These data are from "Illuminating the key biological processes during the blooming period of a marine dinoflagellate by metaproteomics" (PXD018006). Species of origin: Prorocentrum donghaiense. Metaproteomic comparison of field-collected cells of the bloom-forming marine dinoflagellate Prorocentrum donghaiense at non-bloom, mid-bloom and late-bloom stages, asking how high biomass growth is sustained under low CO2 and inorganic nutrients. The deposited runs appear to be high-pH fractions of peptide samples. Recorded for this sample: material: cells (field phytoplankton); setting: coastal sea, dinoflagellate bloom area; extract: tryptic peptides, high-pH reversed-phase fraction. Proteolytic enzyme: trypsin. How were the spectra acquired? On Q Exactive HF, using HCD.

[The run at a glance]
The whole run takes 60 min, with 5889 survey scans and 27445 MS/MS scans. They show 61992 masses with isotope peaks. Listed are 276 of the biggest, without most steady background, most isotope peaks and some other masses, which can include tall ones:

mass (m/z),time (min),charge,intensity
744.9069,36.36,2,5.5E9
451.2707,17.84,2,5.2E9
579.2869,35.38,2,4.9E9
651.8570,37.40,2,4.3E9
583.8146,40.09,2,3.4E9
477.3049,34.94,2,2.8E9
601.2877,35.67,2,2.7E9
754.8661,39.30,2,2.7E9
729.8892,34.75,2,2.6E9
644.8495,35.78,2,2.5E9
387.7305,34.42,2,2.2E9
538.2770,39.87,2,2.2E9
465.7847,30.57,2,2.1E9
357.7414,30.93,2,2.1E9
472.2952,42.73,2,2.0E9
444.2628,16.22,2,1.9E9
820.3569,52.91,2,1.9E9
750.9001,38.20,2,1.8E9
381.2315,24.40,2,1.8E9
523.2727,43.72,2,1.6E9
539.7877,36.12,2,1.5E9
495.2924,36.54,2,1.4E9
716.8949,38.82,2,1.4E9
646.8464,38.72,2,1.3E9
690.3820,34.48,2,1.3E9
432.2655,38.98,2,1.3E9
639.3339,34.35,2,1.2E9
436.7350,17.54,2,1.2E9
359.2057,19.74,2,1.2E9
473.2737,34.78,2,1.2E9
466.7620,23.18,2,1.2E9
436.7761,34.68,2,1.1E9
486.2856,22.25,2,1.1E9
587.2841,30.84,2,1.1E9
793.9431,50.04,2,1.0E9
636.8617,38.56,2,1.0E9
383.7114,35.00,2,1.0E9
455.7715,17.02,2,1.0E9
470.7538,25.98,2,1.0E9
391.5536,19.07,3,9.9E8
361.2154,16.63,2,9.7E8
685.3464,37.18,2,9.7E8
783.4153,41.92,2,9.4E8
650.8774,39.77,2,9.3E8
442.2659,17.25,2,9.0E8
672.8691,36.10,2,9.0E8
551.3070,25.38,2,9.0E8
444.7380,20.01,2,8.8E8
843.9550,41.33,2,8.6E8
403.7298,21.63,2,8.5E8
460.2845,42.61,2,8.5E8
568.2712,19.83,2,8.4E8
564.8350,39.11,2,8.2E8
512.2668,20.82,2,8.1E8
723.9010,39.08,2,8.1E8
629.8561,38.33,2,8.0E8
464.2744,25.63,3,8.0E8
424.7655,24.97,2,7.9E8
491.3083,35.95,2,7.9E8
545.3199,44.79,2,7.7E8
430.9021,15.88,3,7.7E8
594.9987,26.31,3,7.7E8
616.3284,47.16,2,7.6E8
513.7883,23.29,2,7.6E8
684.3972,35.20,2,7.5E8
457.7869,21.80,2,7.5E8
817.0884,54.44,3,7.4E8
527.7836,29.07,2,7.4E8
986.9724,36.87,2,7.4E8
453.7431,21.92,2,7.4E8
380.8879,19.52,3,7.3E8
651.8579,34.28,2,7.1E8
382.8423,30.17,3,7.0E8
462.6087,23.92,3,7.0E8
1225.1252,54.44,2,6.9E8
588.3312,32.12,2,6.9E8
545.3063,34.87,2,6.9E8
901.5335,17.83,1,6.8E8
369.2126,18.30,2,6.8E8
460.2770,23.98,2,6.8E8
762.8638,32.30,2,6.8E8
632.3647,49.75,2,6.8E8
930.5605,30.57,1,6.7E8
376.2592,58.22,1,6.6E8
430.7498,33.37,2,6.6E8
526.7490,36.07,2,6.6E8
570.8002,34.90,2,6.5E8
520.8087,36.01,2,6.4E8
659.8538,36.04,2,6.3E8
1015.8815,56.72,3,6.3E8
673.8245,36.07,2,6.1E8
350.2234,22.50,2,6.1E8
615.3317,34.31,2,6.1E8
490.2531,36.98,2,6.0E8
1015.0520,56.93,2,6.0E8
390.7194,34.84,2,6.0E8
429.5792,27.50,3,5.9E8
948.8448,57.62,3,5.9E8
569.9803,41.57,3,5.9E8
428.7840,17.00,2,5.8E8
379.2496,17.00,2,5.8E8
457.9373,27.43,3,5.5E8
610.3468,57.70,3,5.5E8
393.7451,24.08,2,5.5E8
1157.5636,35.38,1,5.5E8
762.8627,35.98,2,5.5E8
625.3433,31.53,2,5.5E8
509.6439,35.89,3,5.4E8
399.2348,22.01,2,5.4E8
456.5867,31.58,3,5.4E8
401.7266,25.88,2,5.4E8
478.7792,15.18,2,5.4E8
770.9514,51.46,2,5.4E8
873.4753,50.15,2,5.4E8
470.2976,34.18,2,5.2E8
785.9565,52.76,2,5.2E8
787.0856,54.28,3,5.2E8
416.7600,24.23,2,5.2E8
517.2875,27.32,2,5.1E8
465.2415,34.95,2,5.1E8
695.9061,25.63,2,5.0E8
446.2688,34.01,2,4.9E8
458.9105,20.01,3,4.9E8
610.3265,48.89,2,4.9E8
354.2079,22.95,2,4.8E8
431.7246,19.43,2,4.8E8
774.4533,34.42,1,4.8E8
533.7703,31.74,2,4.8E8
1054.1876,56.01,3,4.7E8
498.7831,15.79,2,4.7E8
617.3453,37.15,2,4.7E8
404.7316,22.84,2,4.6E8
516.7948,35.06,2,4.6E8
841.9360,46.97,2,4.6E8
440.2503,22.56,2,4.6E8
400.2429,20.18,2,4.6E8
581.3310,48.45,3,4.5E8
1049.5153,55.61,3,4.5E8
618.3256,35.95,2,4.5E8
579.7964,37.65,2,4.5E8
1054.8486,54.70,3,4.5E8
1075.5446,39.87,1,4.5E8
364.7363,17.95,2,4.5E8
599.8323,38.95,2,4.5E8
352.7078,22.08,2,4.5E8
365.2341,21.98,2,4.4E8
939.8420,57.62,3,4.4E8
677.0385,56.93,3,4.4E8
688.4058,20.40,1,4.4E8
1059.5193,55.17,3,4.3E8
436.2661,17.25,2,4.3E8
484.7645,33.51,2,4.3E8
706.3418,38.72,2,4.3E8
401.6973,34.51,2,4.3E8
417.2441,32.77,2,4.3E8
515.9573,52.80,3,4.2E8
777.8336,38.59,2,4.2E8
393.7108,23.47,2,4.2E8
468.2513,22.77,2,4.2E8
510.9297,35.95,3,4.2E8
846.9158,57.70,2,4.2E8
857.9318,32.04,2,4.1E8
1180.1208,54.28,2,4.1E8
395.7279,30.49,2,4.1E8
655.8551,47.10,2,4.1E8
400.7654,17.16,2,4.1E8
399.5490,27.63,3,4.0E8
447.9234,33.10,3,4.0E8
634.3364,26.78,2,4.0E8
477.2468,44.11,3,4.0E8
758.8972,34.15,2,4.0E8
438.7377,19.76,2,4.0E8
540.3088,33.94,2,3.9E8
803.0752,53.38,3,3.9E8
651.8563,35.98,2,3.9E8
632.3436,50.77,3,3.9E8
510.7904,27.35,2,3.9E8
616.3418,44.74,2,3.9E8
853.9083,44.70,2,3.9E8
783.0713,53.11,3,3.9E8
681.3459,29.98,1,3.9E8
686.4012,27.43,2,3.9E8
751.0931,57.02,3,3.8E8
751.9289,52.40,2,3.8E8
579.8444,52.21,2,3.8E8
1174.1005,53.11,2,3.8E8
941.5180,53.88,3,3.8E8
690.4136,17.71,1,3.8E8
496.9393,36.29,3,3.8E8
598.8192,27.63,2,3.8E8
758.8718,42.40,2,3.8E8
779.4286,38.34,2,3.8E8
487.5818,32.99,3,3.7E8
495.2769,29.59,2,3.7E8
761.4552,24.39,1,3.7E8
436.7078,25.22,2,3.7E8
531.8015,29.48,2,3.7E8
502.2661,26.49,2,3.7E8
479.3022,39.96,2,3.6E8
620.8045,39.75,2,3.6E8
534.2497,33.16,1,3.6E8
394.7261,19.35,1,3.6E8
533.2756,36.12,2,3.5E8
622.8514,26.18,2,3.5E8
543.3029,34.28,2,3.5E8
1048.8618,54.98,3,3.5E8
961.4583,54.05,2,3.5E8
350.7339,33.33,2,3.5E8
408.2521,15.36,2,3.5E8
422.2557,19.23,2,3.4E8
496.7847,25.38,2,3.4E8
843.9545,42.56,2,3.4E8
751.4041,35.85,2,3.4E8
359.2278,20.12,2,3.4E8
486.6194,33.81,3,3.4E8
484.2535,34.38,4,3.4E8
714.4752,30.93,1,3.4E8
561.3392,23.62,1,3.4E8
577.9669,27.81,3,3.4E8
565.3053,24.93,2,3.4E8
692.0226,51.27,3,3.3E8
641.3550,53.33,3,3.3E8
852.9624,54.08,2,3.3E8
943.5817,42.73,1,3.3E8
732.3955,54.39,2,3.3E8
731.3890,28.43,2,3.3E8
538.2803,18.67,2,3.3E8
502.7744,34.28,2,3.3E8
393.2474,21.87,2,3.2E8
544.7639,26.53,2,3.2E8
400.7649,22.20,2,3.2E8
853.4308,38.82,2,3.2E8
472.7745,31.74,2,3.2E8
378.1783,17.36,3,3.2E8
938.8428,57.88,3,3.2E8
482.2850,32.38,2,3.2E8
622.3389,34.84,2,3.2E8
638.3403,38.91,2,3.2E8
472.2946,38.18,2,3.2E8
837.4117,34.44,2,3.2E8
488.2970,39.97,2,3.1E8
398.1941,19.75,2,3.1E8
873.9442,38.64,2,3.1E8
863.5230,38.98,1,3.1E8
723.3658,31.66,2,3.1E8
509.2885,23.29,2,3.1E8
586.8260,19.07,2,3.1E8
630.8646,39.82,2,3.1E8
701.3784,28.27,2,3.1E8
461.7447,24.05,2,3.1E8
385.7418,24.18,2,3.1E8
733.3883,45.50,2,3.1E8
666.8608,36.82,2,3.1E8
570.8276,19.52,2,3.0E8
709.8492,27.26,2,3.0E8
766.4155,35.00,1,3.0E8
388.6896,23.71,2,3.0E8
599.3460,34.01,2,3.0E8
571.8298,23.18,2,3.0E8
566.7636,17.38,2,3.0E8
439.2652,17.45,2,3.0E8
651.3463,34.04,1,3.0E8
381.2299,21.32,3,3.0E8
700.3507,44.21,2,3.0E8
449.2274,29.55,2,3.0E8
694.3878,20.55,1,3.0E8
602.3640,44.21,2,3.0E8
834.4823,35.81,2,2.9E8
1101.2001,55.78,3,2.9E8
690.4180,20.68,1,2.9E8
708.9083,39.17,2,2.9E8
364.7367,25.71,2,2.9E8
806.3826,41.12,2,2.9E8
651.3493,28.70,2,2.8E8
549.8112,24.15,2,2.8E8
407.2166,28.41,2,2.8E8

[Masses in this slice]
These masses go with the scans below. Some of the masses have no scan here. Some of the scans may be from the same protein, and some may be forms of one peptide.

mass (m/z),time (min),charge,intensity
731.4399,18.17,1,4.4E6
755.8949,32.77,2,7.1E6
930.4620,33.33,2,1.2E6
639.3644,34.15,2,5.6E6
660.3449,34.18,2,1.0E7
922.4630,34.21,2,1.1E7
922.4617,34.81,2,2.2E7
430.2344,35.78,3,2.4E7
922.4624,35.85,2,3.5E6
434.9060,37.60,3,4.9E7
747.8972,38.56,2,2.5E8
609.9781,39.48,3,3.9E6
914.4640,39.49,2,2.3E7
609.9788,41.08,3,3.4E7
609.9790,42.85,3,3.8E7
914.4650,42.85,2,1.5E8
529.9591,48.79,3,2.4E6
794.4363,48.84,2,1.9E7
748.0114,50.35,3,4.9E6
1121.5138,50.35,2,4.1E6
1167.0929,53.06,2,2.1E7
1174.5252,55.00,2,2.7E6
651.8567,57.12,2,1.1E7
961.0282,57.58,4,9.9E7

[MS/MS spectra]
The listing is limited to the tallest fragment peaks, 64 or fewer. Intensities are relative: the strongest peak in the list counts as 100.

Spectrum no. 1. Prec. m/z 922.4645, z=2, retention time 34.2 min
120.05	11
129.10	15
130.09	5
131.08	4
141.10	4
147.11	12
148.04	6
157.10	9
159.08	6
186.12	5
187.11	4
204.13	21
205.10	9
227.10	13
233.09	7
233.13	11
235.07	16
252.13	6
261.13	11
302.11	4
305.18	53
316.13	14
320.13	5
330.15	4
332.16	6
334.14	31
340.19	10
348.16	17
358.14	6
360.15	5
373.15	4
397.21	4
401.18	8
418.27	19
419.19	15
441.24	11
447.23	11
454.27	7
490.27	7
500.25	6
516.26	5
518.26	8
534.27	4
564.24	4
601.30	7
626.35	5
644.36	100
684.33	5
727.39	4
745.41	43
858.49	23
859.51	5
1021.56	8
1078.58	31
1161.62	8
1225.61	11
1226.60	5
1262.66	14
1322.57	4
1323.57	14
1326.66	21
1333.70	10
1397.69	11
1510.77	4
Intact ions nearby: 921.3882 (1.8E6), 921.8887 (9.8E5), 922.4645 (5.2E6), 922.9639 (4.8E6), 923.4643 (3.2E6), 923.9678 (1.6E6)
Peak identities:
129.10	y1-H2O
130.09	y1-NH3
131.08	internal TG-CO
147.11	y1
159.08	internal TG
186.12	y2-H2O
187.11	b2
204.13	y2
227.10	internal PE
233.13	internal M(ox)L-CO
235.07	internal SM(ox)
261.13	internal M(ox)L
302.11	internal ATM(ox)-H2O
305.18	y3
316.13	b3-H2O
320.13	internal ATM(ox)
330.15	internal SM(ox)L-H2O
332.16	internal M(ox)LA
334.14	b3
340.19	internal PEI
348.16	internal SM(ox)L
418.27	y4
441.24	internal ITPE
447.23	b4
454.27	b5-CH4SO
490.27	a5
500.25	b5-H2O
518.26	b5
601.30	b6-H2O
626.35	y6-H2O
644.36	y6
727.39	y7-H2O
745.41	y7
858.49	y8
1021.56	y9
1078.58	y10
1161.62	y11-CH4SO
1225.61	y11
1262.66	y12-CH4SO
1326.66	y12
1333.70	y13-CH4SO
1397.69	y13
1510.77	y14
Assignment: VSM(ox)LATM(ox)GYITPEITGK [60%]; alternatively VSM(ox)LATM(ox)GYITPELTGK [40%]
The sequence fits with Ile and with Leu.
From: Uncharacterized protein (PCOR1329_LOCUS16203, A0ABN9QZ43, Prorocentrum cordatum)

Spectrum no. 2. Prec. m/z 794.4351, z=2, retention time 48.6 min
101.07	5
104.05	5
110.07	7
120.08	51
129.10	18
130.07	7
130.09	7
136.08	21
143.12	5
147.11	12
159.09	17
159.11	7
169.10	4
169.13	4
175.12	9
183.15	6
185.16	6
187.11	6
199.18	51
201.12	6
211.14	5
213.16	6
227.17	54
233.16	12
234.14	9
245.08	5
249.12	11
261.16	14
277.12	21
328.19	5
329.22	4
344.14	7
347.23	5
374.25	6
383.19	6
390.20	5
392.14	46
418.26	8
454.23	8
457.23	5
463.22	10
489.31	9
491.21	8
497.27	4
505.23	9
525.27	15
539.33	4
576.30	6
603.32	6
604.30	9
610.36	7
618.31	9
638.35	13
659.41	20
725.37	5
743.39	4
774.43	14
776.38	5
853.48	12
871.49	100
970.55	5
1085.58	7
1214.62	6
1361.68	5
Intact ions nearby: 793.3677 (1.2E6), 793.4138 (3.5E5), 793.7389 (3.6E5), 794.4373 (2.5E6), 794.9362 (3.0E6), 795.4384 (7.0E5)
Peak identities:
120.08	Imm-F
129.10	y1-H2O
130.09	y1-NH3
147.11	y1
199.18	a2
201.12	internal LS
227.17	b2
233.16	internal LF-CO
234.14	y2
245.08	internal ED
249.12	internal FE-CO
261.16	internal LF
277.12	internal FE
344.14	internal EDV
347.23	y3
374.25	b3
383.19	internal PN(deam)GL
390.20	internal LFE
392.14	internal FED
418.26	y4
454.23	internal PN(deam)GLA
489.31	y5
491.21	internal FEDV
505.23	internal LFED
525.27	internal PN(deam)GLAA
618.31	b5
659.41	y7
774.43	y8
853.48	y9-H2O
871.49	y9
970.55	y10
1085.58	y11
1214.62	y12
1361.68	y13
Assignment: ILFEDVPN(deam)GLAALSK [99%]
From: a variant or close relative of Uncharacterized protein (PCOR1329_LOCUS16203, A0ABN9QZ43, Prorocentrum cordatum)

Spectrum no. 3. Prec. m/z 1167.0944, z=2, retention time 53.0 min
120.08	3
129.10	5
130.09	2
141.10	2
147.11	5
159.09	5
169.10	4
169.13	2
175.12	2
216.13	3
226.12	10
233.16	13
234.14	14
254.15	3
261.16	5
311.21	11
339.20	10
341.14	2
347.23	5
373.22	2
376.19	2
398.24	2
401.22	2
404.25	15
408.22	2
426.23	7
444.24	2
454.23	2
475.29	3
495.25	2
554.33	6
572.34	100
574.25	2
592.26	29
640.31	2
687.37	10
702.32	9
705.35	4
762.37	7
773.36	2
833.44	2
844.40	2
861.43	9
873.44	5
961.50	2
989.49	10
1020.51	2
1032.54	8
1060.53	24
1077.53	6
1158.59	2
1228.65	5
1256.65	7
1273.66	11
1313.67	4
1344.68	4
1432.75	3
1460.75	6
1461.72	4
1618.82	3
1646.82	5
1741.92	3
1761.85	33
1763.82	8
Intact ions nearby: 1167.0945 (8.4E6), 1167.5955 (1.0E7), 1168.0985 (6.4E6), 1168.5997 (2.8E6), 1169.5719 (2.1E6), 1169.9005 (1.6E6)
Peak identities:
120.08	Imm-F
129.10	y1-H2O
130.09	y1-NH3
141.10	internal AP-CO
147.11	y1
159.09	Imm-W
169.10	internal AP
216.13	y2-H2O
226.12	internal PAG
234.14	y2
254.15	internal PVG
339.20	internal PAGL
341.14	internal DPAG
347.23	y3
398.24	internal LGVQ
401.22	internal PVGF
404.25	y4
426.23	internal PAGLS
475.29	y5
554.33	y6-H2O
572.34	y6
574.25	b5-H2O
592.26	b5
687.37	y7
702.32	internal PVGFWD
705.35	b6
762.37	b7
833.44	a8
861.43	b8
873.44	y8
961.50	a9
989.49	b9
1020.51	y9
1032.54	a10
1060.53	b10
1077.53	y10
1158.59	parent-NH3++
1228.65	a12
1256.65	b12
1273.66	y12
1313.67	b13
1344.68	y13
1432.75	a14
1460.75	b14
1618.82	a15
1646.82	b15
1741.92	y17
1761.85	b16
Assignment: AFE(me)SE(me)LGVQAPVGFWDPAGLSK [85%]
From: a variant or close relative of Uncharacterized protein (PCOR1329_LOCUS16203, A0ABN9QZ43, Prorocentrum cordatum)

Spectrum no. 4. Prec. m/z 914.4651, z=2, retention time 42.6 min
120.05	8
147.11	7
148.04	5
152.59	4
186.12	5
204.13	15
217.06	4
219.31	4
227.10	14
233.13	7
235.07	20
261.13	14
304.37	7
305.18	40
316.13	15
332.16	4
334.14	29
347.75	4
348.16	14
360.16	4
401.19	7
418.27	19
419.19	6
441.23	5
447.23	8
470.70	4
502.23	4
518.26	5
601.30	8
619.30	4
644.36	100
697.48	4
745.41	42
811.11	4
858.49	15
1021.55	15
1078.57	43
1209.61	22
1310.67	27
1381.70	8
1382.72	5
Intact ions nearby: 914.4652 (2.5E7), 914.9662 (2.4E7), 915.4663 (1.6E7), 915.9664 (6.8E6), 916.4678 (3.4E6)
Peak identities:
147.11	y1
186.12	y2-H2O
204.13	y2
217.06	internal SM(ox)-H2O
227.10	internal PE
233.13	internal M(ox)L-CO
235.07	internal SM(ox)
261.13	internal M(ox)L
305.18	y3
316.13	b3-H2O
332.16	internal M(ox)LA
334.14	b3
348.16	internal SM(ox)L
418.27	y4
419.19	internal SM(ox)LA
441.23	internal ITPE
447.23	b4
518.26	b5
601.30	b6-H2O
644.36	y6
745.41	y7
858.49	y8
1021.55	y9
1078.57	y10
1209.61	y11
1310.67	y12
1381.70	y13
Assignment: VSM(ox)LATMGYITPEITGK [60%]; alternatively VSM(ox)LATMGYITPELTGK [40%]
The sequence fits with Ile and with Leu.
From: Uncharacterized protein (PCOR1329_LOCUS16203, A0ABN9QZ43, Prorocentrum cordatum)

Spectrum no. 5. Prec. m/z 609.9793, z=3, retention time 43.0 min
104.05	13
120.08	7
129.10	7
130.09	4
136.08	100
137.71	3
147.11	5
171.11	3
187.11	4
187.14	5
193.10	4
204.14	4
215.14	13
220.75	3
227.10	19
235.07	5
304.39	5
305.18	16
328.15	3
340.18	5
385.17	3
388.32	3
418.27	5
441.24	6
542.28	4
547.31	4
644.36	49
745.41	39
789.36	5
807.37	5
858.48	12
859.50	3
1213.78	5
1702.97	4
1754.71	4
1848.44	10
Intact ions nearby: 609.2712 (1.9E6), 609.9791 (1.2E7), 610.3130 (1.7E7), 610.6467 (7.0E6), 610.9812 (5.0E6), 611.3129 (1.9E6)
Peak identities:
104.05	Imm-M
129.10	y1-H2O
130.09	y1-NH3
136.08	Imm-Y
147.11	y1
187.11	b2
187.14	internal IT-CO
204.14	y2
215.14	internal IT
227.10	internal PE
235.07	internal SM(ox)
305.18	y3
328.15	internal TPE
340.18	internal PEI
418.27	y4
547.31	y5
644.36	y6
745.41	y7
789.36	b8-H2O
807.37	b8
858.48	y8
Assignment: VSM(ox)LATMGYITPEITGK [40%]; alternatively VSMLATM(ox)GYITPEITGK [30%]; alternatively VSM(ox)LATMGYITPELTGK [25%]
From: Uncharacterized protein (PCOR1329_LOCUS16203, A0ABN9QZ43, Prorocentrum cordatum)

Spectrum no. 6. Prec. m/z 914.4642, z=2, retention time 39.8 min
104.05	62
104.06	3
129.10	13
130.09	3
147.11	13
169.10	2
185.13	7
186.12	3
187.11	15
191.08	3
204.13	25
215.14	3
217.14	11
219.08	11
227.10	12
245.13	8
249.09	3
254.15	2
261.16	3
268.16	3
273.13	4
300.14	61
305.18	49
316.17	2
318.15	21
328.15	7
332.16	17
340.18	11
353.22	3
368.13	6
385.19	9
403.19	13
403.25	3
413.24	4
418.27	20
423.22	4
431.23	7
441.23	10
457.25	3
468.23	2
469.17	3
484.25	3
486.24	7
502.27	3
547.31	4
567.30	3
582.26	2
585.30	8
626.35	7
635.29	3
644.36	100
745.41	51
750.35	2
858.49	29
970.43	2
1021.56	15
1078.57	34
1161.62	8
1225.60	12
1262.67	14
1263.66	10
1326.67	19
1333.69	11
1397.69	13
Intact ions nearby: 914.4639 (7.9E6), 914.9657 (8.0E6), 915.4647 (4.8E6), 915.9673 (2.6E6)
Peak identities:
104.05	Imm-M
129.10	y1-H2O
130.09	y1-NH3
147.11	y1
169.10	b2-H2O
185.13	internal LA
186.12	y2-H2O
187.11	b2
191.08	internal SM-CO
204.13	y2
215.14	internal IT
217.14	internal ML-CO
219.08	internal SM
227.10	internal PE
245.13	internal ML
249.09	internal TM(ox)
300.14	b3-H2O
305.18	y3
316.17	internal MLA
318.15	b3
328.15	internal TPE
332.16	internal SML
340.18	internal PEI
368.13	internal M(ox)GY
418.27	y4
431.23	b4
441.23	internal ITPE
469.17	internal TM(ox)GY
484.25	b5-H2O
502.27	b5
547.31	y5
585.30	b6-H2O
626.35	y6-H2O
644.36	y6
745.41	y7
750.35	b7
858.49	y8
970.43	b9
1021.56	y9
1078.57	y10
1161.62	y11-CH4SO
1225.60	y11
1326.67	y12
1333.69	y13-CH4SO
1397.69	y13
Assignment: VSMLATM(ox)GYITPEITGK [60%]; alternatively VSMLATM(ox)GYITPELTGK [40%]
The sequence fits with Ile and with Leu.
From: Uncharacterized protein (PCOR1329_LOCUS16203, A0ABN9QZ43, Prorocentrum cordatum)

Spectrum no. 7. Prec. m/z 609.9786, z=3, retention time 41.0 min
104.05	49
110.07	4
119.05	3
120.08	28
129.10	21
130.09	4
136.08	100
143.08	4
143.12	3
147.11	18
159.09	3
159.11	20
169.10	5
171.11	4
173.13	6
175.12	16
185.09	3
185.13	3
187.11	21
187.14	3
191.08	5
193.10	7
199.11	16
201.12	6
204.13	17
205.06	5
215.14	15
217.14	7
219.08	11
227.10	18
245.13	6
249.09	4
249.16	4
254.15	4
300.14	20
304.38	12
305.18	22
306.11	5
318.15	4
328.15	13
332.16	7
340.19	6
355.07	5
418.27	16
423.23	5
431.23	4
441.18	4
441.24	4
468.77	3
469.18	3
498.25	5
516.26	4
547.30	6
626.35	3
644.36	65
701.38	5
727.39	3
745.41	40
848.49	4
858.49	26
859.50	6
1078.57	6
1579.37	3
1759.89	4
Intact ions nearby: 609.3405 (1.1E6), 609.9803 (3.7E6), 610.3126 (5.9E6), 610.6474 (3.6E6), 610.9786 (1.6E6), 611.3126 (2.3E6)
Peak identities:
104.05	Imm-M
129.10	y1-H2O
130.09	y1-NH3
136.08	Imm-Y
147.11	y1
159.11	a2
169.10	b2-H2O
171.11	internal TP-CO
185.13	internal LA
187.11	b2
187.14	internal IT-CO
191.08	internal SM-CO
199.11	internal TP
201.12	y4-NH3++
204.13	y2
205.06	internal M(ox)G
215.14	internal IT
217.14	internal ML-CO
219.08	internal SM
227.10	internal PE
245.13	internal ML
249.09	internal TM(ox)
300.14	b3-H2O
305.18	y3
306.11	internal TM(ox)G
318.15	b3
328.15	internal TPE
332.16	internal SML
340.19	internal PEI
418.27	y4
431.23	b4
469.18	internal TM(ox)GY
498.25	internal PEITG
547.30	y5
626.35	y6-H2O
644.36	y6
727.39	y7-H2O
745.41	y7
858.49	y8
1078.57	y10
Assignment: VSMLATM(ox)GYITPEITGK [60%]; alternatively VSMLATM(ox)GYITPELTGK [40%]
The sequence fits with Ile and with Leu.
From: Uncharacterized protein (PCOR1329_LOCUS16203, A0ABN9QZ43, Prorocentrum cordatum)

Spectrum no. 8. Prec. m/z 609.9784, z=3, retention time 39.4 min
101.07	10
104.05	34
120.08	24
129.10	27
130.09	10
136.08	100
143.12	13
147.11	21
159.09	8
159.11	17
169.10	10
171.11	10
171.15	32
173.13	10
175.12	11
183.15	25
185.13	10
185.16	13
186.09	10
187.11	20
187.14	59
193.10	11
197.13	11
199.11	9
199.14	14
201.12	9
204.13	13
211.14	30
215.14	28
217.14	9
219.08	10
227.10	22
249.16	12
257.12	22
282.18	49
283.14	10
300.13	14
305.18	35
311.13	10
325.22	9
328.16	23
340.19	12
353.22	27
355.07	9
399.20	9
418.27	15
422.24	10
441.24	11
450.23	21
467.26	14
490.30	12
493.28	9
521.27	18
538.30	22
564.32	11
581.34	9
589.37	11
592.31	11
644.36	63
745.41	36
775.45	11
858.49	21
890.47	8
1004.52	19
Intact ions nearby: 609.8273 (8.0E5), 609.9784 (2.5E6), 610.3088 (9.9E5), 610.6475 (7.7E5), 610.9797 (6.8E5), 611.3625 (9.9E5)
Peak identities:
104.05	Imm-M
129.10	y1-H2O
130.09	y1-NH3
136.08	Imm-Y
147.11	y1
159.11	a2
169.10	b2-H2O
187.11	b2
201.12	y4-NH3++
204.13	y2
300.13	b3-H2O
305.18	y3
340.19	internal PEI
418.27	y4
441.24	internal ITPE
644.36	y6
745.41	y7
858.49	y8
Assignment: VSMLATM(ox)GYITPEITGK [55%]; alternatively VSMLATM(ox)GYITPELTGK [40%]
The sequence fits with Ile and with Leu.
From: Uncharacterized protein (PCOR1329_LOCUS16203, A0ABN9QZ43, Prorocentrum cordatum)

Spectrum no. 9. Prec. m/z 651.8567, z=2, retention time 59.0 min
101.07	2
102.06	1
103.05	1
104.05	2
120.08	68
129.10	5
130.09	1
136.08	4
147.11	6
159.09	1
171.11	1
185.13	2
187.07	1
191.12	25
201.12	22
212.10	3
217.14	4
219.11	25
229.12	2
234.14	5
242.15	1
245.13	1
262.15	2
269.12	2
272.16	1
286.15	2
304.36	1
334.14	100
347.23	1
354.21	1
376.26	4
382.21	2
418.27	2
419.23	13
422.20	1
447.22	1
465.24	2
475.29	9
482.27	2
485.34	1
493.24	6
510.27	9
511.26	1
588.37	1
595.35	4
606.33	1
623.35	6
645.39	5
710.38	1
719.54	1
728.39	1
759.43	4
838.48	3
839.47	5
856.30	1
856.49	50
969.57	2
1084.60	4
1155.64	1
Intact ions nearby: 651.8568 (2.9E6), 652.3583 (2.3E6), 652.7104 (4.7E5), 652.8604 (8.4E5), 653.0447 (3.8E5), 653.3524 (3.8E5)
Peak identities:
120.08	Imm-F
129.10	y1-H2O
130.09	y1-NH3
147.11	y1
171.11	internal GL
185.13	internal AI
187.07	internal AD
191.12	a2
201.12	internal IS
212.10	internal PN
219.11	b2
229.12	internal DI
234.14	y2
242.15	internal LGA
269.12	internal PNG
272.16	internal AIS
334.14	b3
347.23	y3
382.21	internal IPNG
418.27	y4
419.23	a4
447.22	b4
475.29	y5
510.27	internal PNGLGA
588.37	y6
645.39	y7
759.43	y8
838.48	y9-H2O
839.47	y9-NH3
856.49	y9
969.57	y10
1084.60	y11
1155.64	y12
Assignment: FADIPNGLGAISK [99%]
From: Uncharacterized protein (PCOR1329_LOCUS16203, A0ABN9QZ43, Prorocentrum cordatum)

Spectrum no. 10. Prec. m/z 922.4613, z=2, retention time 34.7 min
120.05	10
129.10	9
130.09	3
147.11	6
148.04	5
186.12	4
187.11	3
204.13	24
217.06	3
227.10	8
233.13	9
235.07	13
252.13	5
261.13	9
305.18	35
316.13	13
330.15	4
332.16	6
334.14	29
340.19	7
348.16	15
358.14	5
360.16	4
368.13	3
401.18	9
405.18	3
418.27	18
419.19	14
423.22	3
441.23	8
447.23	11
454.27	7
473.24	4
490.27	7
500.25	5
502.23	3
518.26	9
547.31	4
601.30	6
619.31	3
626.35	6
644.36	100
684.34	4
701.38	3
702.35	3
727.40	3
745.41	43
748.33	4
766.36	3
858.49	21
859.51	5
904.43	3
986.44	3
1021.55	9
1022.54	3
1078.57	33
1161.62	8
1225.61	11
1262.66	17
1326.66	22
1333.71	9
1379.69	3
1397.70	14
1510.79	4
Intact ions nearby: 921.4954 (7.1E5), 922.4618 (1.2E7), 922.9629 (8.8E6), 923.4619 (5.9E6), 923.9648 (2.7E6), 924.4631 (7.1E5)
Peak identities:
129.10	y1-H2O
130.09	y1-NH3
147.11	y1
186.12	y2-H2O
187.11	b2
204.13	y2
217.06	internal SM(ox)-H2O
227.10	internal PE
233.13	internal M(ox)L-CO
235.07	internal SM(ox)
261.13	internal M(ox)L
305.18	y3
316.13	b3-H2O
330.15	internal SM(ox)L-H2O
332.16	internal M(ox)LA
334.14	b3
340.19	internal PEI
348.16	internal SM(ox)L
368.13	internal M(ox)GY
418.27	y4
441.23	internal ITPE
447.23	b4
454.27	b5-CH4SO
490.27	a5
500.25	b5-H2O
518.26	b5
547.31	y5
601.30	b6-H2O
619.31	b6
626.35	y6-H2O
644.36	y6
702.35	b7-CH4SO
727.40	y7-H2O
745.41	y7
748.33	b7-H2O
858.49	y8
986.44	b9
1021.55	y9
1078.57	y10
1161.62	y11-CH4SO
1225.61	y11
1262.66	y12-CH4SO
1326.66	y12
1333.71	y13-CH4SO
1379.69	y13-H2O
1397.70	y13
1510.79	y14
Assignment: VSM(ox)LATM(ox)GYITPEITGK [60%]; alternatively VSM(ox)LATM(ox)GYITPELTGK [40%]
The sequence fits with Ile and with Leu.
From: Uncharacterized protein (PCOR1329_LOCUS16203, A0ABN9QZ43, Prorocentrum cordatum)

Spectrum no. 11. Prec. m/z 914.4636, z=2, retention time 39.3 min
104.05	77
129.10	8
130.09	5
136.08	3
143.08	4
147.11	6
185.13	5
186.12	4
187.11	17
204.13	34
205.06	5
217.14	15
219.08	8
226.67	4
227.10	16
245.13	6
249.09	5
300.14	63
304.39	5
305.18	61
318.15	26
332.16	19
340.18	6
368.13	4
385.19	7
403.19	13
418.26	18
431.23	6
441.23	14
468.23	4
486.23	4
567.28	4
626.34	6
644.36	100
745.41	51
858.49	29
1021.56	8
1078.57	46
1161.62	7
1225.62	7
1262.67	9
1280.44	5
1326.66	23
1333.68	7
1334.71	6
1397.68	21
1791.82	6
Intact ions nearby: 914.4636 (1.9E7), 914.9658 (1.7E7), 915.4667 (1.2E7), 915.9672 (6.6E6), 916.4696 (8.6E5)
Peak identities:
104.05	Imm-M
129.10	y1-H2O
130.09	y1-NH3
136.08	Imm-Y
147.11	y1
185.13	internal LA
186.12	y2-H2O
187.11	b2
204.13	y2
205.06	internal M(ox)G
217.14	internal ML-CO
219.08	internal SM
227.10	internal PE
245.13	internal ML
249.09	internal TM(ox)
300.14	b3-H2O
305.18	y3
318.15	b3
332.16	internal SML
418.26	y4
431.23	b4
441.23	internal ITPE
626.34	y6-H2O
644.36	y6
745.41	y7
858.49	y8
1021.56	y9
1078.57	y10
1225.62	y11
1262.67	y12-CH4SO
1326.66	y12
1397.68	y13
Assignment: VSMLATM(ox)GYITPEITGK [60%]; alternatively VSMLATM(ox)GYITPELTGK [40%]
The sequence fits with Ile and with Leu.
From: Uncharacterized protein (PCOR1329_LOCUS16203, A0ABN9QZ43, Prorocentrum cordatum)

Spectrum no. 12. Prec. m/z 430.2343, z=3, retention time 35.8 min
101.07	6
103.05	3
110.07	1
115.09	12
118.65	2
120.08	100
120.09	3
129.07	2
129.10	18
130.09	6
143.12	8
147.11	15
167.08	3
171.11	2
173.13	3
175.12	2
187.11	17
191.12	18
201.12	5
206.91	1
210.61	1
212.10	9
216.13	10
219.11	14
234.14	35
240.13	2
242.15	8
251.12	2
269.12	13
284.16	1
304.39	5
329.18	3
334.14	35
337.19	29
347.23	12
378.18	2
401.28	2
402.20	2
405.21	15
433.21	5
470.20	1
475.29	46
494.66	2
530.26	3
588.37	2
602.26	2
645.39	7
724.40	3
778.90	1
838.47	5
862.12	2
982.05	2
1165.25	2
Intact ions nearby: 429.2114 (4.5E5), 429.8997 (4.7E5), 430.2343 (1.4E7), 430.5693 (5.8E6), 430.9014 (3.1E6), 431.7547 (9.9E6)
Peak identities:
101.07	internal GA-CO
120.08	Imm-F
129.07	internal GA
129.10	y1-H2O
130.09	y1-NH3
143.12	internal GL-CO
147.11	y1
171.11	internal GL
191.12	a2
201.12	y4-NH3++
212.10	internal PN
216.13	y2-H2O
219.11	b2
234.14	y2
242.15	internal LGA
269.12	internal PNG
329.18	internal GAIS
334.14	b3
347.23	y3
405.21	a4
433.21	b4
475.29	y5
530.26	b5
588.37	y6
645.39	y7
838.47	y9-H2O
Assignment: FADVPNGLGAISK [50%]; alternatively FADVPNGLGALSK [50%]
The sequence fits with Ile and with Leu.
From: a variant or close relative of Uncharacterized protein (PCOR1329_LOCUS16203, A0ABN9QZ43, Prorocentrum cordatum)

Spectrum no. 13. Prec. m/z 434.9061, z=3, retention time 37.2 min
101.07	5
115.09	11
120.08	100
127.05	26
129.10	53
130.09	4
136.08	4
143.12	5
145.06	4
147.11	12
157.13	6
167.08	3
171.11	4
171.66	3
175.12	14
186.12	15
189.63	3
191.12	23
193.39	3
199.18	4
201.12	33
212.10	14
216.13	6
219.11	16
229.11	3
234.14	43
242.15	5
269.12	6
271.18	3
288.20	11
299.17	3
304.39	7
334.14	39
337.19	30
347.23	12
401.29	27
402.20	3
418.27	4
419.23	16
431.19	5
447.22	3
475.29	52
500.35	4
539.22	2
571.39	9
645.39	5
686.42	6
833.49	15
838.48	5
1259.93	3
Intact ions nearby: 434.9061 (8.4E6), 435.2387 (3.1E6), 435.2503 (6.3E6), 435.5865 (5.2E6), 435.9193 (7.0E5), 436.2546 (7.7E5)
Same neutral mass as scan 9, at another charge, but 22 min earlier. Recurring here: that scan's b3, b4, y1, y2, y3, y4, y5 and y7.
Peak identities:
120.08	Imm-F
129.10	y1-H2O
130.09	y1-NH3
143.12	internal GL-CO
147.11	y1
171.11	internal GL
191.12	a2
201.12	y4-NH3++
212.10	internal PN
216.13	y2-H2O
219.11	b2
234.14	y2
242.15	internal LGA
269.12	internal PNG
334.14	b3
347.23	y3
418.27	y4
419.23	a4
447.22	b4
475.29	y5
645.39	y7
838.48	y9-H2O
Assignment: FADIPNGLGAISK [99%]
From: Uncharacterized protein (PCOR1329_LOCUS16203, A0ABN9QZ43, Prorocentrum cordatum)

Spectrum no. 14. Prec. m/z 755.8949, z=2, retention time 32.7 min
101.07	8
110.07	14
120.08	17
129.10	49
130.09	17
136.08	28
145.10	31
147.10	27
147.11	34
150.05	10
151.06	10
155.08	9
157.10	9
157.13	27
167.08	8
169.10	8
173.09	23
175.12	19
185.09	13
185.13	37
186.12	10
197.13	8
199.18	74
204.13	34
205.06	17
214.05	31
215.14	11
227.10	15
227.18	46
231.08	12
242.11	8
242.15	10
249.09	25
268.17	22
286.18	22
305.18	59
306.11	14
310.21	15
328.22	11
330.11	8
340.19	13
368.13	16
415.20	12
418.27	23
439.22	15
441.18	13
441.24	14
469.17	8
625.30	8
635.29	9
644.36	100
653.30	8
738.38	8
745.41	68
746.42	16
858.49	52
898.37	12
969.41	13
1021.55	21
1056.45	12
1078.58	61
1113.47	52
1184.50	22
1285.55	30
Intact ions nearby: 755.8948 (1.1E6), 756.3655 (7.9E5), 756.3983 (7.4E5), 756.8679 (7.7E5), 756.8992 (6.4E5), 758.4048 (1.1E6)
Peak identities:
129.10	y1-H2O
130.09	y1-NH3
136.08	Imm-Y
145.10	internal AT-CO
147.11	y1
155.08	internal AT-H2O
157.13	a2
173.09	internal AT
185.13	b2
186.12	y2-H2O
197.13	internal IT-H2O
204.13	y2
205.06	internal M(ox)G
215.14	internal IT
227.10	internal PE
231.08	internal TM(ox)-H2O
249.09	internal TM(ox)
268.17	b3-H2O
286.18	b3
305.18	y3
306.11	internal TM(ox)G
340.19	internal PEI
368.13	internal M(ox)GY
415.20	b4-H2O
418.27	y4
469.17	internal TM(ox)GY
625.30	a6
635.29	b6-H2O
644.36	y6
653.30	b6
745.41	y7
858.49	y8
1021.55	y9
1078.58	y10
Assignment: LATM(ox)GYITPEITGK [60%]; alternatively LATM(ox)GYITPELTGK [40%]
The sequence fits with Ile and with Leu.
From: Uncharacterized protein (PCOR1329_LOCUS16203, A0ABN9QZ43, Prorocentrum cordatum)

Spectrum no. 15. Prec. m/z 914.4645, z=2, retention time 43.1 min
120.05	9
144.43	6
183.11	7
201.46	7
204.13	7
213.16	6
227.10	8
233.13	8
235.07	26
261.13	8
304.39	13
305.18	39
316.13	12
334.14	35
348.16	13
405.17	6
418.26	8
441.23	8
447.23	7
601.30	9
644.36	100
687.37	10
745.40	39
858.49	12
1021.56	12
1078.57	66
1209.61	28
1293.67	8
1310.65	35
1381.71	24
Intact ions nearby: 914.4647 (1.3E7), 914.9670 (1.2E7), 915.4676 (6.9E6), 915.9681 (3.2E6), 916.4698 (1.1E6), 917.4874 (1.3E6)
Peak identities:
204.13	y2
227.10	internal PE
233.13	internal M(ox)L-CO
235.07	internal SM(ox)
261.13	internal M(ox)L
305.18	y3
316.13	b3-H2O
334.14	b3
348.16	internal SM(ox)L
418.26	y4
441.23	internal ITPE
447.23	b4
601.30	b6-H2O
644.36	y6
745.40	y7
858.49	y8
1021.56	y9
1078.57	y10
1209.61	y11
1310.65	y12
1381.71	y13
Assignment: VSM(ox)LATMGYITPEITGK [60%]; alternatively VSM(ox)LATMGYITPELTGK [40%]
The sequence fits with Ile and with Leu.
From: Uncharacterized protein (PCOR1329_LOCUS16203, A0ABN9QZ43, Prorocentrum cordatum)

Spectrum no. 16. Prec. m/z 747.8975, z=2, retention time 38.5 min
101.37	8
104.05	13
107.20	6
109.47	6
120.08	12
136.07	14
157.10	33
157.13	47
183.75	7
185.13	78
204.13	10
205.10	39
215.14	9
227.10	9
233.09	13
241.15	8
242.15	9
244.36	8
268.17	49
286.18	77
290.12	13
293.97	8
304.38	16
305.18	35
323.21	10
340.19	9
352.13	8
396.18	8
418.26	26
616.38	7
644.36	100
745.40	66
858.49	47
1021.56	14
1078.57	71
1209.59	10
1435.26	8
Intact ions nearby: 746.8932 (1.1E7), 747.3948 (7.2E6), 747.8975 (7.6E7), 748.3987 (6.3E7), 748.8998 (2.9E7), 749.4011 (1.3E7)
Peak identities:
104.05	Imm-M
136.07	Imm-Y
157.13	a2
185.13	b2
204.13	y2
205.10	internal TM-CO
215.14	internal IT
227.10	internal PE
233.09	internal TM
268.17	b3-H2O
286.18	b3
290.12	internal TMG
305.18	y3
340.19	internal PEI
352.13	internal MGY
418.26	y4
644.36	y6
745.40	y7
858.49	y8
1021.56	y9
1078.57	y10
Assignment: LATMGYITPEITGK [60%]; alternatively LATMGYITPELTGK [40%]
The sequence fits with Ile and with Leu.
From: Uncharacterized protein (PCOR1329_LOCUS16203, A0ABN9QZ43, Prorocentrum cordatum)

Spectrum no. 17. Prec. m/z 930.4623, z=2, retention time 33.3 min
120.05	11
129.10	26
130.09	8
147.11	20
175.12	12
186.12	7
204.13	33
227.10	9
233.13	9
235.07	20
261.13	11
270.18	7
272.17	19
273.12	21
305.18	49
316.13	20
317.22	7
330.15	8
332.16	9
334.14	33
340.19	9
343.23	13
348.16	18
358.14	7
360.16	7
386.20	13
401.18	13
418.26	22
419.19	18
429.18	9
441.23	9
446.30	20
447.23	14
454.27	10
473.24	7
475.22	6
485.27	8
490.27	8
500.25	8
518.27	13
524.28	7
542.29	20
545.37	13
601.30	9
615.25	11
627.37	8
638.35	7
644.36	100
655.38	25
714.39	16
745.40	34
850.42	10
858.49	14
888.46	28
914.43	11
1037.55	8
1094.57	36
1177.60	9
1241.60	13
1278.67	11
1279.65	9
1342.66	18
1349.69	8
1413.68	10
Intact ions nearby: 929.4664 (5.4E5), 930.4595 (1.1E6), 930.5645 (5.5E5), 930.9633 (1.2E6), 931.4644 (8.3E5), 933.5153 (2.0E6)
Peak identities:
129.10	y1-H2O
130.09	y1-NH3
147.11	y1
186.12	y2-H2O
204.13	y2
227.10	internal PE
233.13	internal M(ox)L-CO
235.07	internal SM(ox)
261.13	internal M(ox)L
305.18	y3
316.13	b3-H2O
330.15	internal SM(ox)L-H2O
332.16	internal M(ox)LA
334.14	b3
340.19	internal PEI
348.16	internal SM(ox)L
418.26	y4
441.23	internal ITPE
447.23	b4
454.27	b5-CH4SO
490.27	a5
500.25	b5-H2O
518.27	b5
601.30	b6-H2O
644.36	y6
745.40	y7
858.49	y8
1241.60	y11
1342.66	y12
1413.68	y13
Assignment: VSM(ox)LATM(diox)GYITPEITGK [45%]; alternatively VSM(ox)LATM(diox)GYITPELTGK [45%]
The sequence fits with Ile and with Leu.
From: Uncharacterized protein (PCOR1329_LOCUS16203, A0ABN9QZ43, Prorocentrum cordatum)

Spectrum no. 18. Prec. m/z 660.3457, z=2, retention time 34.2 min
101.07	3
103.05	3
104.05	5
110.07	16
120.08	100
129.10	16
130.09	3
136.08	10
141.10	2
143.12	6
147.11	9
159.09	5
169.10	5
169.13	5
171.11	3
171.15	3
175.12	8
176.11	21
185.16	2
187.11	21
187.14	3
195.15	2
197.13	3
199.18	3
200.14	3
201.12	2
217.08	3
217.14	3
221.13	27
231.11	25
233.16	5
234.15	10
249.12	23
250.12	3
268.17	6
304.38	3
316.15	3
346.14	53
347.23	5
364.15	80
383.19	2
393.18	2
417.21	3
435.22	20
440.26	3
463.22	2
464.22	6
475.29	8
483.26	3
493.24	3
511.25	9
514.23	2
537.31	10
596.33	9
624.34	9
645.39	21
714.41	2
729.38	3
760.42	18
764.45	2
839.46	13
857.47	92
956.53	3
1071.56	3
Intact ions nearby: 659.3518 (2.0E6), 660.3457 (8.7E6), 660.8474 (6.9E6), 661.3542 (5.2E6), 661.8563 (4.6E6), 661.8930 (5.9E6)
Peak identities:
120.08	Imm-F
129.10	y1-H2O
130.09	y1-NH3
143.12	internal GL-CO
147.11	y1
169.13	internal VP-CO
171.11	internal GL
197.13	internal VP
201.12	internal LS
217.08	internal TD
221.13	a2
231.11	b2-H2O
234.15	y2
249.12	b2
316.15	internal TDV
346.14	b3-H2O
347.23	y3
364.15	b3
383.19	internal PN(deam)GL
435.22	a4
463.22	b4
475.29	y5
511.25	internal PN(deam)GLGA
645.39	y7
760.42	y8
839.46	y9-H2O
857.47	y9
956.53	y10
1071.56	y11
Assignment: FTDVPN(deam)GLGALSK [99%]
From: a variant or close relative of Uncharacterized protein (PCOR1329_LOCUS16203, A0ABN9QZ43, Prorocentrum cordatum)

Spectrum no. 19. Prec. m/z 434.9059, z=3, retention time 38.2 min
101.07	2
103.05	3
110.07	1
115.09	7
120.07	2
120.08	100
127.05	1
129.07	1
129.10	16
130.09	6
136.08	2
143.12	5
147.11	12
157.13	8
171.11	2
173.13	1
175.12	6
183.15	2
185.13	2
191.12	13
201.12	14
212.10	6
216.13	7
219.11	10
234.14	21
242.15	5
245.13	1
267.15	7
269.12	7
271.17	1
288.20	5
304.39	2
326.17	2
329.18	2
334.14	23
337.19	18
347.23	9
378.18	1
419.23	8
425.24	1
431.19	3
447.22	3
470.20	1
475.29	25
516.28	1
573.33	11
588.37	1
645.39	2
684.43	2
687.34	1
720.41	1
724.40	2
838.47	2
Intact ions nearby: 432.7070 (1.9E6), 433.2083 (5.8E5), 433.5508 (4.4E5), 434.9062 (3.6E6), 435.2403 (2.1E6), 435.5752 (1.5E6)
Same precursor as scan 13. Shared peaks include that scan's b2, b3, b4, y1, y2, y3, y5 and y7.
Peak identities:
101.07	internal GA-CO
120.08	Imm-F
129.07	internal GA
129.10	y1-H2O
130.09	y1-NH3
143.12	internal GL-CO
147.11	y1
157.13	internal AI-CO
171.11	internal GL
185.13	internal AI
191.12	a2
201.12	y4-NH3++
212.10	internal PN
216.13	y2-H2O
219.11	b2
234.14	y2
242.15	internal LGA
269.12	internal PNG
326.17	internal DIP
329.18	internal GAIS
334.14	b3
347.23	y3
419.23	a4
447.22	b4
475.29	y5
588.37	y6
645.39	y7
838.47	y9-H2O
Assignment: FADIPNGLGAISK [99%]
From: Uncharacterized protein (PCOR1329_LOCUS16203, A0ABN9QZ43, Prorocentrum cordatum)

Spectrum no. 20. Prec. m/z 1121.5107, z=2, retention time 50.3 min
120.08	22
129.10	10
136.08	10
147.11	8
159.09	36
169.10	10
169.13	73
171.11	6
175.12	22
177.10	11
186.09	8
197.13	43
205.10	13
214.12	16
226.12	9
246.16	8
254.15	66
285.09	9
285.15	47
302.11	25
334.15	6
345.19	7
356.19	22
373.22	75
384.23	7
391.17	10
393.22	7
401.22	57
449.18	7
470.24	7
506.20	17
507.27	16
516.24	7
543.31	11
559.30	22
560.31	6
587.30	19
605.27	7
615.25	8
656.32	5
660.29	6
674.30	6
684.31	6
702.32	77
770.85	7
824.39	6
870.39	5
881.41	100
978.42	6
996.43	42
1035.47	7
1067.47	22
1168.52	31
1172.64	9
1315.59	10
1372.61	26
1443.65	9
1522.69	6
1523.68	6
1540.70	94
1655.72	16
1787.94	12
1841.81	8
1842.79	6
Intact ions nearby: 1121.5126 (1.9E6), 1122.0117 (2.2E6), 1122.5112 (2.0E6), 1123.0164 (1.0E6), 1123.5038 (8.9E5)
Peak identities:
120.08	Imm-F
159.09	Imm-W
169.10	internal PA
169.13	a2
175.12	y1
177.10	internal GF-CO
197.13	b2
205.10	internal GF
226.12	internal PAG
246.16	y2
254.15	b3
302.11	internal WD
334.15	internal FW
373.22	a4
391.17	internal GFW
393.22	y3
401.22	b4
449.18	internal FWD
506.20	internal GFWD
507.27	y4
559.30	a5
587.30	b5
684.31	b6-H2O
702.32	b6
770.85	y15++
824.39	y7
881.41	y8
978.42	y9-H2O
996.43	y9
1067.47	y10
1168.52	y11
1315.59	y12
1372.61	y13
1443.65	y14
1522.69	y15-H2O
1523.68	y15-NH3
1540.70	y15
1655.72	y16
1841.81	y17
Assignment: PVGFWDPAGFTADGSTENFAR [99%]
From: Uncharacterized protein (PCOR1329_LOCUS16203, A0ABN9QZ43, Prorocentrum cordatum)

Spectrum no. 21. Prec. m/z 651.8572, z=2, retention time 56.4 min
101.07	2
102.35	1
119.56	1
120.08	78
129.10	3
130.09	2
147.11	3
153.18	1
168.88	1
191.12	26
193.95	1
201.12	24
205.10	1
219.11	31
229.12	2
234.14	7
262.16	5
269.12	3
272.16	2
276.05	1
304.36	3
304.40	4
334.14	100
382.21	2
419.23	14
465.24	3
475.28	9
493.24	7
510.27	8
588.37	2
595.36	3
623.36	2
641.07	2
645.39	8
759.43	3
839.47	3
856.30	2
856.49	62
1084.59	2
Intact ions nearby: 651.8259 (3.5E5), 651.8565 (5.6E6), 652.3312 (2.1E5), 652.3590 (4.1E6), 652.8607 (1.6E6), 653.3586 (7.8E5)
The same precursor as scan 9, but 3 min earlier. The peaks in common include that scan's y1, y2, y5, y6, y7, y8, y9 and y11.
Peak identities:
120.08	Imm-F
129.10	y1-H2O
130.09	y1-NH3
147.11	y1
191.12	a2
201.12	internal IS
219.11	b2
229.12	internal DI
234.14	y2
269.12	internal PNG
272.16	internal AIS
334.14	b3
382.21	internal IPNG
475.28	y5
510.27	internal PNGLGA
588.37	y6
645.39	y7
759.43	y8
839.47	y9-NH3
856.49	y9
1084.59	y11
Assignment: FADIPNGLGAISK [99%]
From: Uncharacterized protein (PCOR1329_LOCUS16203, A0ABN9QZ43, Prorocentrum cordatum)

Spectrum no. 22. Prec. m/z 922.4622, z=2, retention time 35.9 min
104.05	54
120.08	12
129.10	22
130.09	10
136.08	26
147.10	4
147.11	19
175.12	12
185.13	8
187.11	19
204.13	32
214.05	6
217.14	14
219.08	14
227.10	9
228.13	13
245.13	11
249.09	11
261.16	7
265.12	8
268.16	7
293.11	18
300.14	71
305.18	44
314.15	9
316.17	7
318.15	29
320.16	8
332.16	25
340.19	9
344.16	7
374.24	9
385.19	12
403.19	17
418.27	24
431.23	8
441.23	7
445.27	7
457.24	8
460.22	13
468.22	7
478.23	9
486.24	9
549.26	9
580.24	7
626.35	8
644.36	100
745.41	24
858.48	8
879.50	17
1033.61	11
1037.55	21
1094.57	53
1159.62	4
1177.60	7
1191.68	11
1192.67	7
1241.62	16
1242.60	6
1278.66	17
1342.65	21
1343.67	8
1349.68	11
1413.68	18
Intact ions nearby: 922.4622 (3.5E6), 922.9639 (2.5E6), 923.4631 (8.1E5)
Peak identities:
104.05	Imm-M
129.10	y1-H2O
130.09	y1-NH3
136.08	Imm-Y
147.11	y1
185.13	internal LA
187.11	b2
204.13	y2
217.14	internal ML-CO
219.08	internal SM
227.10	internal PE
245.13	internal ML
300.14	b3-H2O
305.18	y3
314.15	internal SML-H2O
316.17	internal MLA
318.15	b3
332.16	internal SML
340.19	internal PEI
418.27	y4
431.23	b4
441.23	internal ITPE
626.35	y6-H2O
644.36	y6
745.41	y7
1241.62	y11
1342.65	y12
1413.68	y13
Assignment: VSMLATM(diox)GYITPEITGK [45%]; alternatively VSMLATM(diox)GYITPELTGK [45%]
The sequence fits with Ile and with Leu.
From: Uncharacterized protein (PCOR1329_LOCUS16203, A0ABN9QZ43, Prorocentrum cordatum)

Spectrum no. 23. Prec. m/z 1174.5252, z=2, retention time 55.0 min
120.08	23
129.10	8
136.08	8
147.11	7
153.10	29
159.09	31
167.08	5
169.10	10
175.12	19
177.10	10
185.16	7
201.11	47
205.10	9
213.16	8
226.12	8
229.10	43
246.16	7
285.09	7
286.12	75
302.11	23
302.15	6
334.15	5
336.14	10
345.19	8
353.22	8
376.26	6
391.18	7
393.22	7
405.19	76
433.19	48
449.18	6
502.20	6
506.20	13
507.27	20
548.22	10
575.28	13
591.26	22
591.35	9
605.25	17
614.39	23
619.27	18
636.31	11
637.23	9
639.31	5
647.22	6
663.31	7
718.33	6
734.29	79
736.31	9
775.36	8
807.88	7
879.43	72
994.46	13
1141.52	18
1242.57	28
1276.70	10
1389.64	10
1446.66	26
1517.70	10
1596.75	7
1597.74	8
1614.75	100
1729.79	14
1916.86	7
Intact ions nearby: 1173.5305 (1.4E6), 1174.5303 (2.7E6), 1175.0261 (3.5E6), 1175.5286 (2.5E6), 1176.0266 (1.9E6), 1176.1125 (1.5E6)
Peak identities:
120.08	Imm-F
159.09	Imm-W
169.10	internal PA
175.12	y1
177.10	internal GF-CO
201.11	a2
205.10	internal GF
226.12	internal PAG
229.10	b2
246.16	y2
286.12	b3
302.11	internal WD
334.15	internal FW
336.14	internal MGF
391.18	internal GFW
393.22	y3
405.19	a4
433.19	b4
449.18	internal FWD
506.20	internal GFWD
507.27	y4
619.27	b5
636.31	y5
734.29	b6
807.88	y15++
879.43	y8
994.46	y9
1141.52	y10
1242.57	y11
1389.64	y12
1446.66	y13
1517.70	y14
1596.75	y15-H2O
1597.74	y15-NH3
1614.75	y15
1729.79	y16
Assignment: PMGFWDPAGFTFDGSVENFAR [99%]
From: a variant or close relative of Uncharacterized protein (PCOR1329_LOCUS16203, A0ABN9QZ43, Prorocentrum cordatum)

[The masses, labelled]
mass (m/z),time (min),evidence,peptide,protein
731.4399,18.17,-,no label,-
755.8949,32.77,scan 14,LATM(ox)GYITPEITGK (I or L uncertain),Uncharacterized protein (A0ABN9QZ43)
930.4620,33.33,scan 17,VSM(ox)LATM(diox)GYITPEITGK (I or L uncertain),Uncharacterized protein (A0ABN9QZ43)
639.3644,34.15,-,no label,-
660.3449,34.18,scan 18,FTDVPN(deam)GLGALSK,a variant or close relative of Uncharacterized protein (A0ABN9QZ43)
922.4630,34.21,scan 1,VSM(ox)LATM(ox)GYITPEITGK (I or L uncertain),Uncharacterized protein (A0ABN9QZ43)
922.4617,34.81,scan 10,VSM(ox)LATM(ox)GYITPEITGK (I or L uncertain),Uncharacterized protein (A0ABN9QZ43)
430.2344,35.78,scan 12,FADVPNGLGAISK (I or L uncertain),a variant or close relative of Uncharacterized protein (A0ABN9QZ43)
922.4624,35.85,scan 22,VSMLATM(diox)GYITPEITGK (I or L uncertain),Uncharacterized protein (A0ABN9QZ43)
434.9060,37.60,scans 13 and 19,FADIPNGLGAISK,Uncharacterized protein (A0ABN9QZ43)
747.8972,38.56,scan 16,LATMGYITPEITGK (I or L uncertain),Uncharacterized protein (A0ABN9QZ43)
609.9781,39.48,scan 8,VSMLATM(ox)GYITPEITGK (I or L uncertain),Uncharacterized protein (A0ABN9QZ43)
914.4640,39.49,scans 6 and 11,VSMLATM(ox)GYITPEITGK (I or L uncertain),Uncharacterized protein (A0ABN9QZ43)
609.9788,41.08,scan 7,VSMLATM(ox)GYITPEITGK (I or L uncertain),Uncharacterized protein (A0ABN9QZ43)
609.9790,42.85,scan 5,VSM(ox)LATMGYITPEITGK (site uncertain),Uncharacterized protein (A0ABN9QZ43)
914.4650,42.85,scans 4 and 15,VSM(ox)LATMGYITPEITGK (I or L uncertain),Uncharacterized protein (A0ABN9QZ43)
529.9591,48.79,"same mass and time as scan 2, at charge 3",ILFEDVPN(deam)GLAALSK,a variant or close relative of Uncharacterized protein (A0ABN9QZ43)
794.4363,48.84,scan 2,ILFEDVPN(deam)GLAALSK,a variant or close relative of Uncharacterized protein (A0ABN9QZ43)
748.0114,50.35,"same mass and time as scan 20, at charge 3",PVGFWDPAGFTADGSTENFAR,Uncharacterized protein (A0ABN9QZ43)
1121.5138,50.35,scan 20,PVGFWDPAGFTADGSTENFAR,Uncharacterized protein (A0ABN9QZ43)
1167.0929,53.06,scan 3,AFE(me)SE(me)LGVQAPVGFWDPAGLSK,a variant or close relative of Uncharacterized protein (A0ABN9QZ43)
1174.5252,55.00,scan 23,PMGFWDPAGFTFDGSVENFAR,a variant or close relative of Uncharacterized protein (A0ABN9QZ43)
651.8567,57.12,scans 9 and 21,FADIPNGLGAISK,Uncharacterized protein (A0ABN9QZ43)
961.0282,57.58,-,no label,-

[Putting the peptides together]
- Scans 1, 2, 3, 4, 5, 6, 7, 8, 9, 10, 11, 12, 13, 14, 15, 16, 17, 18, 19, 20, 21, 22 and 23: 9 peptides of Uncharacterized protein (PCOR1329_LOCUS16203, A0ABN9QZ43, Prorocentrum cordatum) or of its close relatives.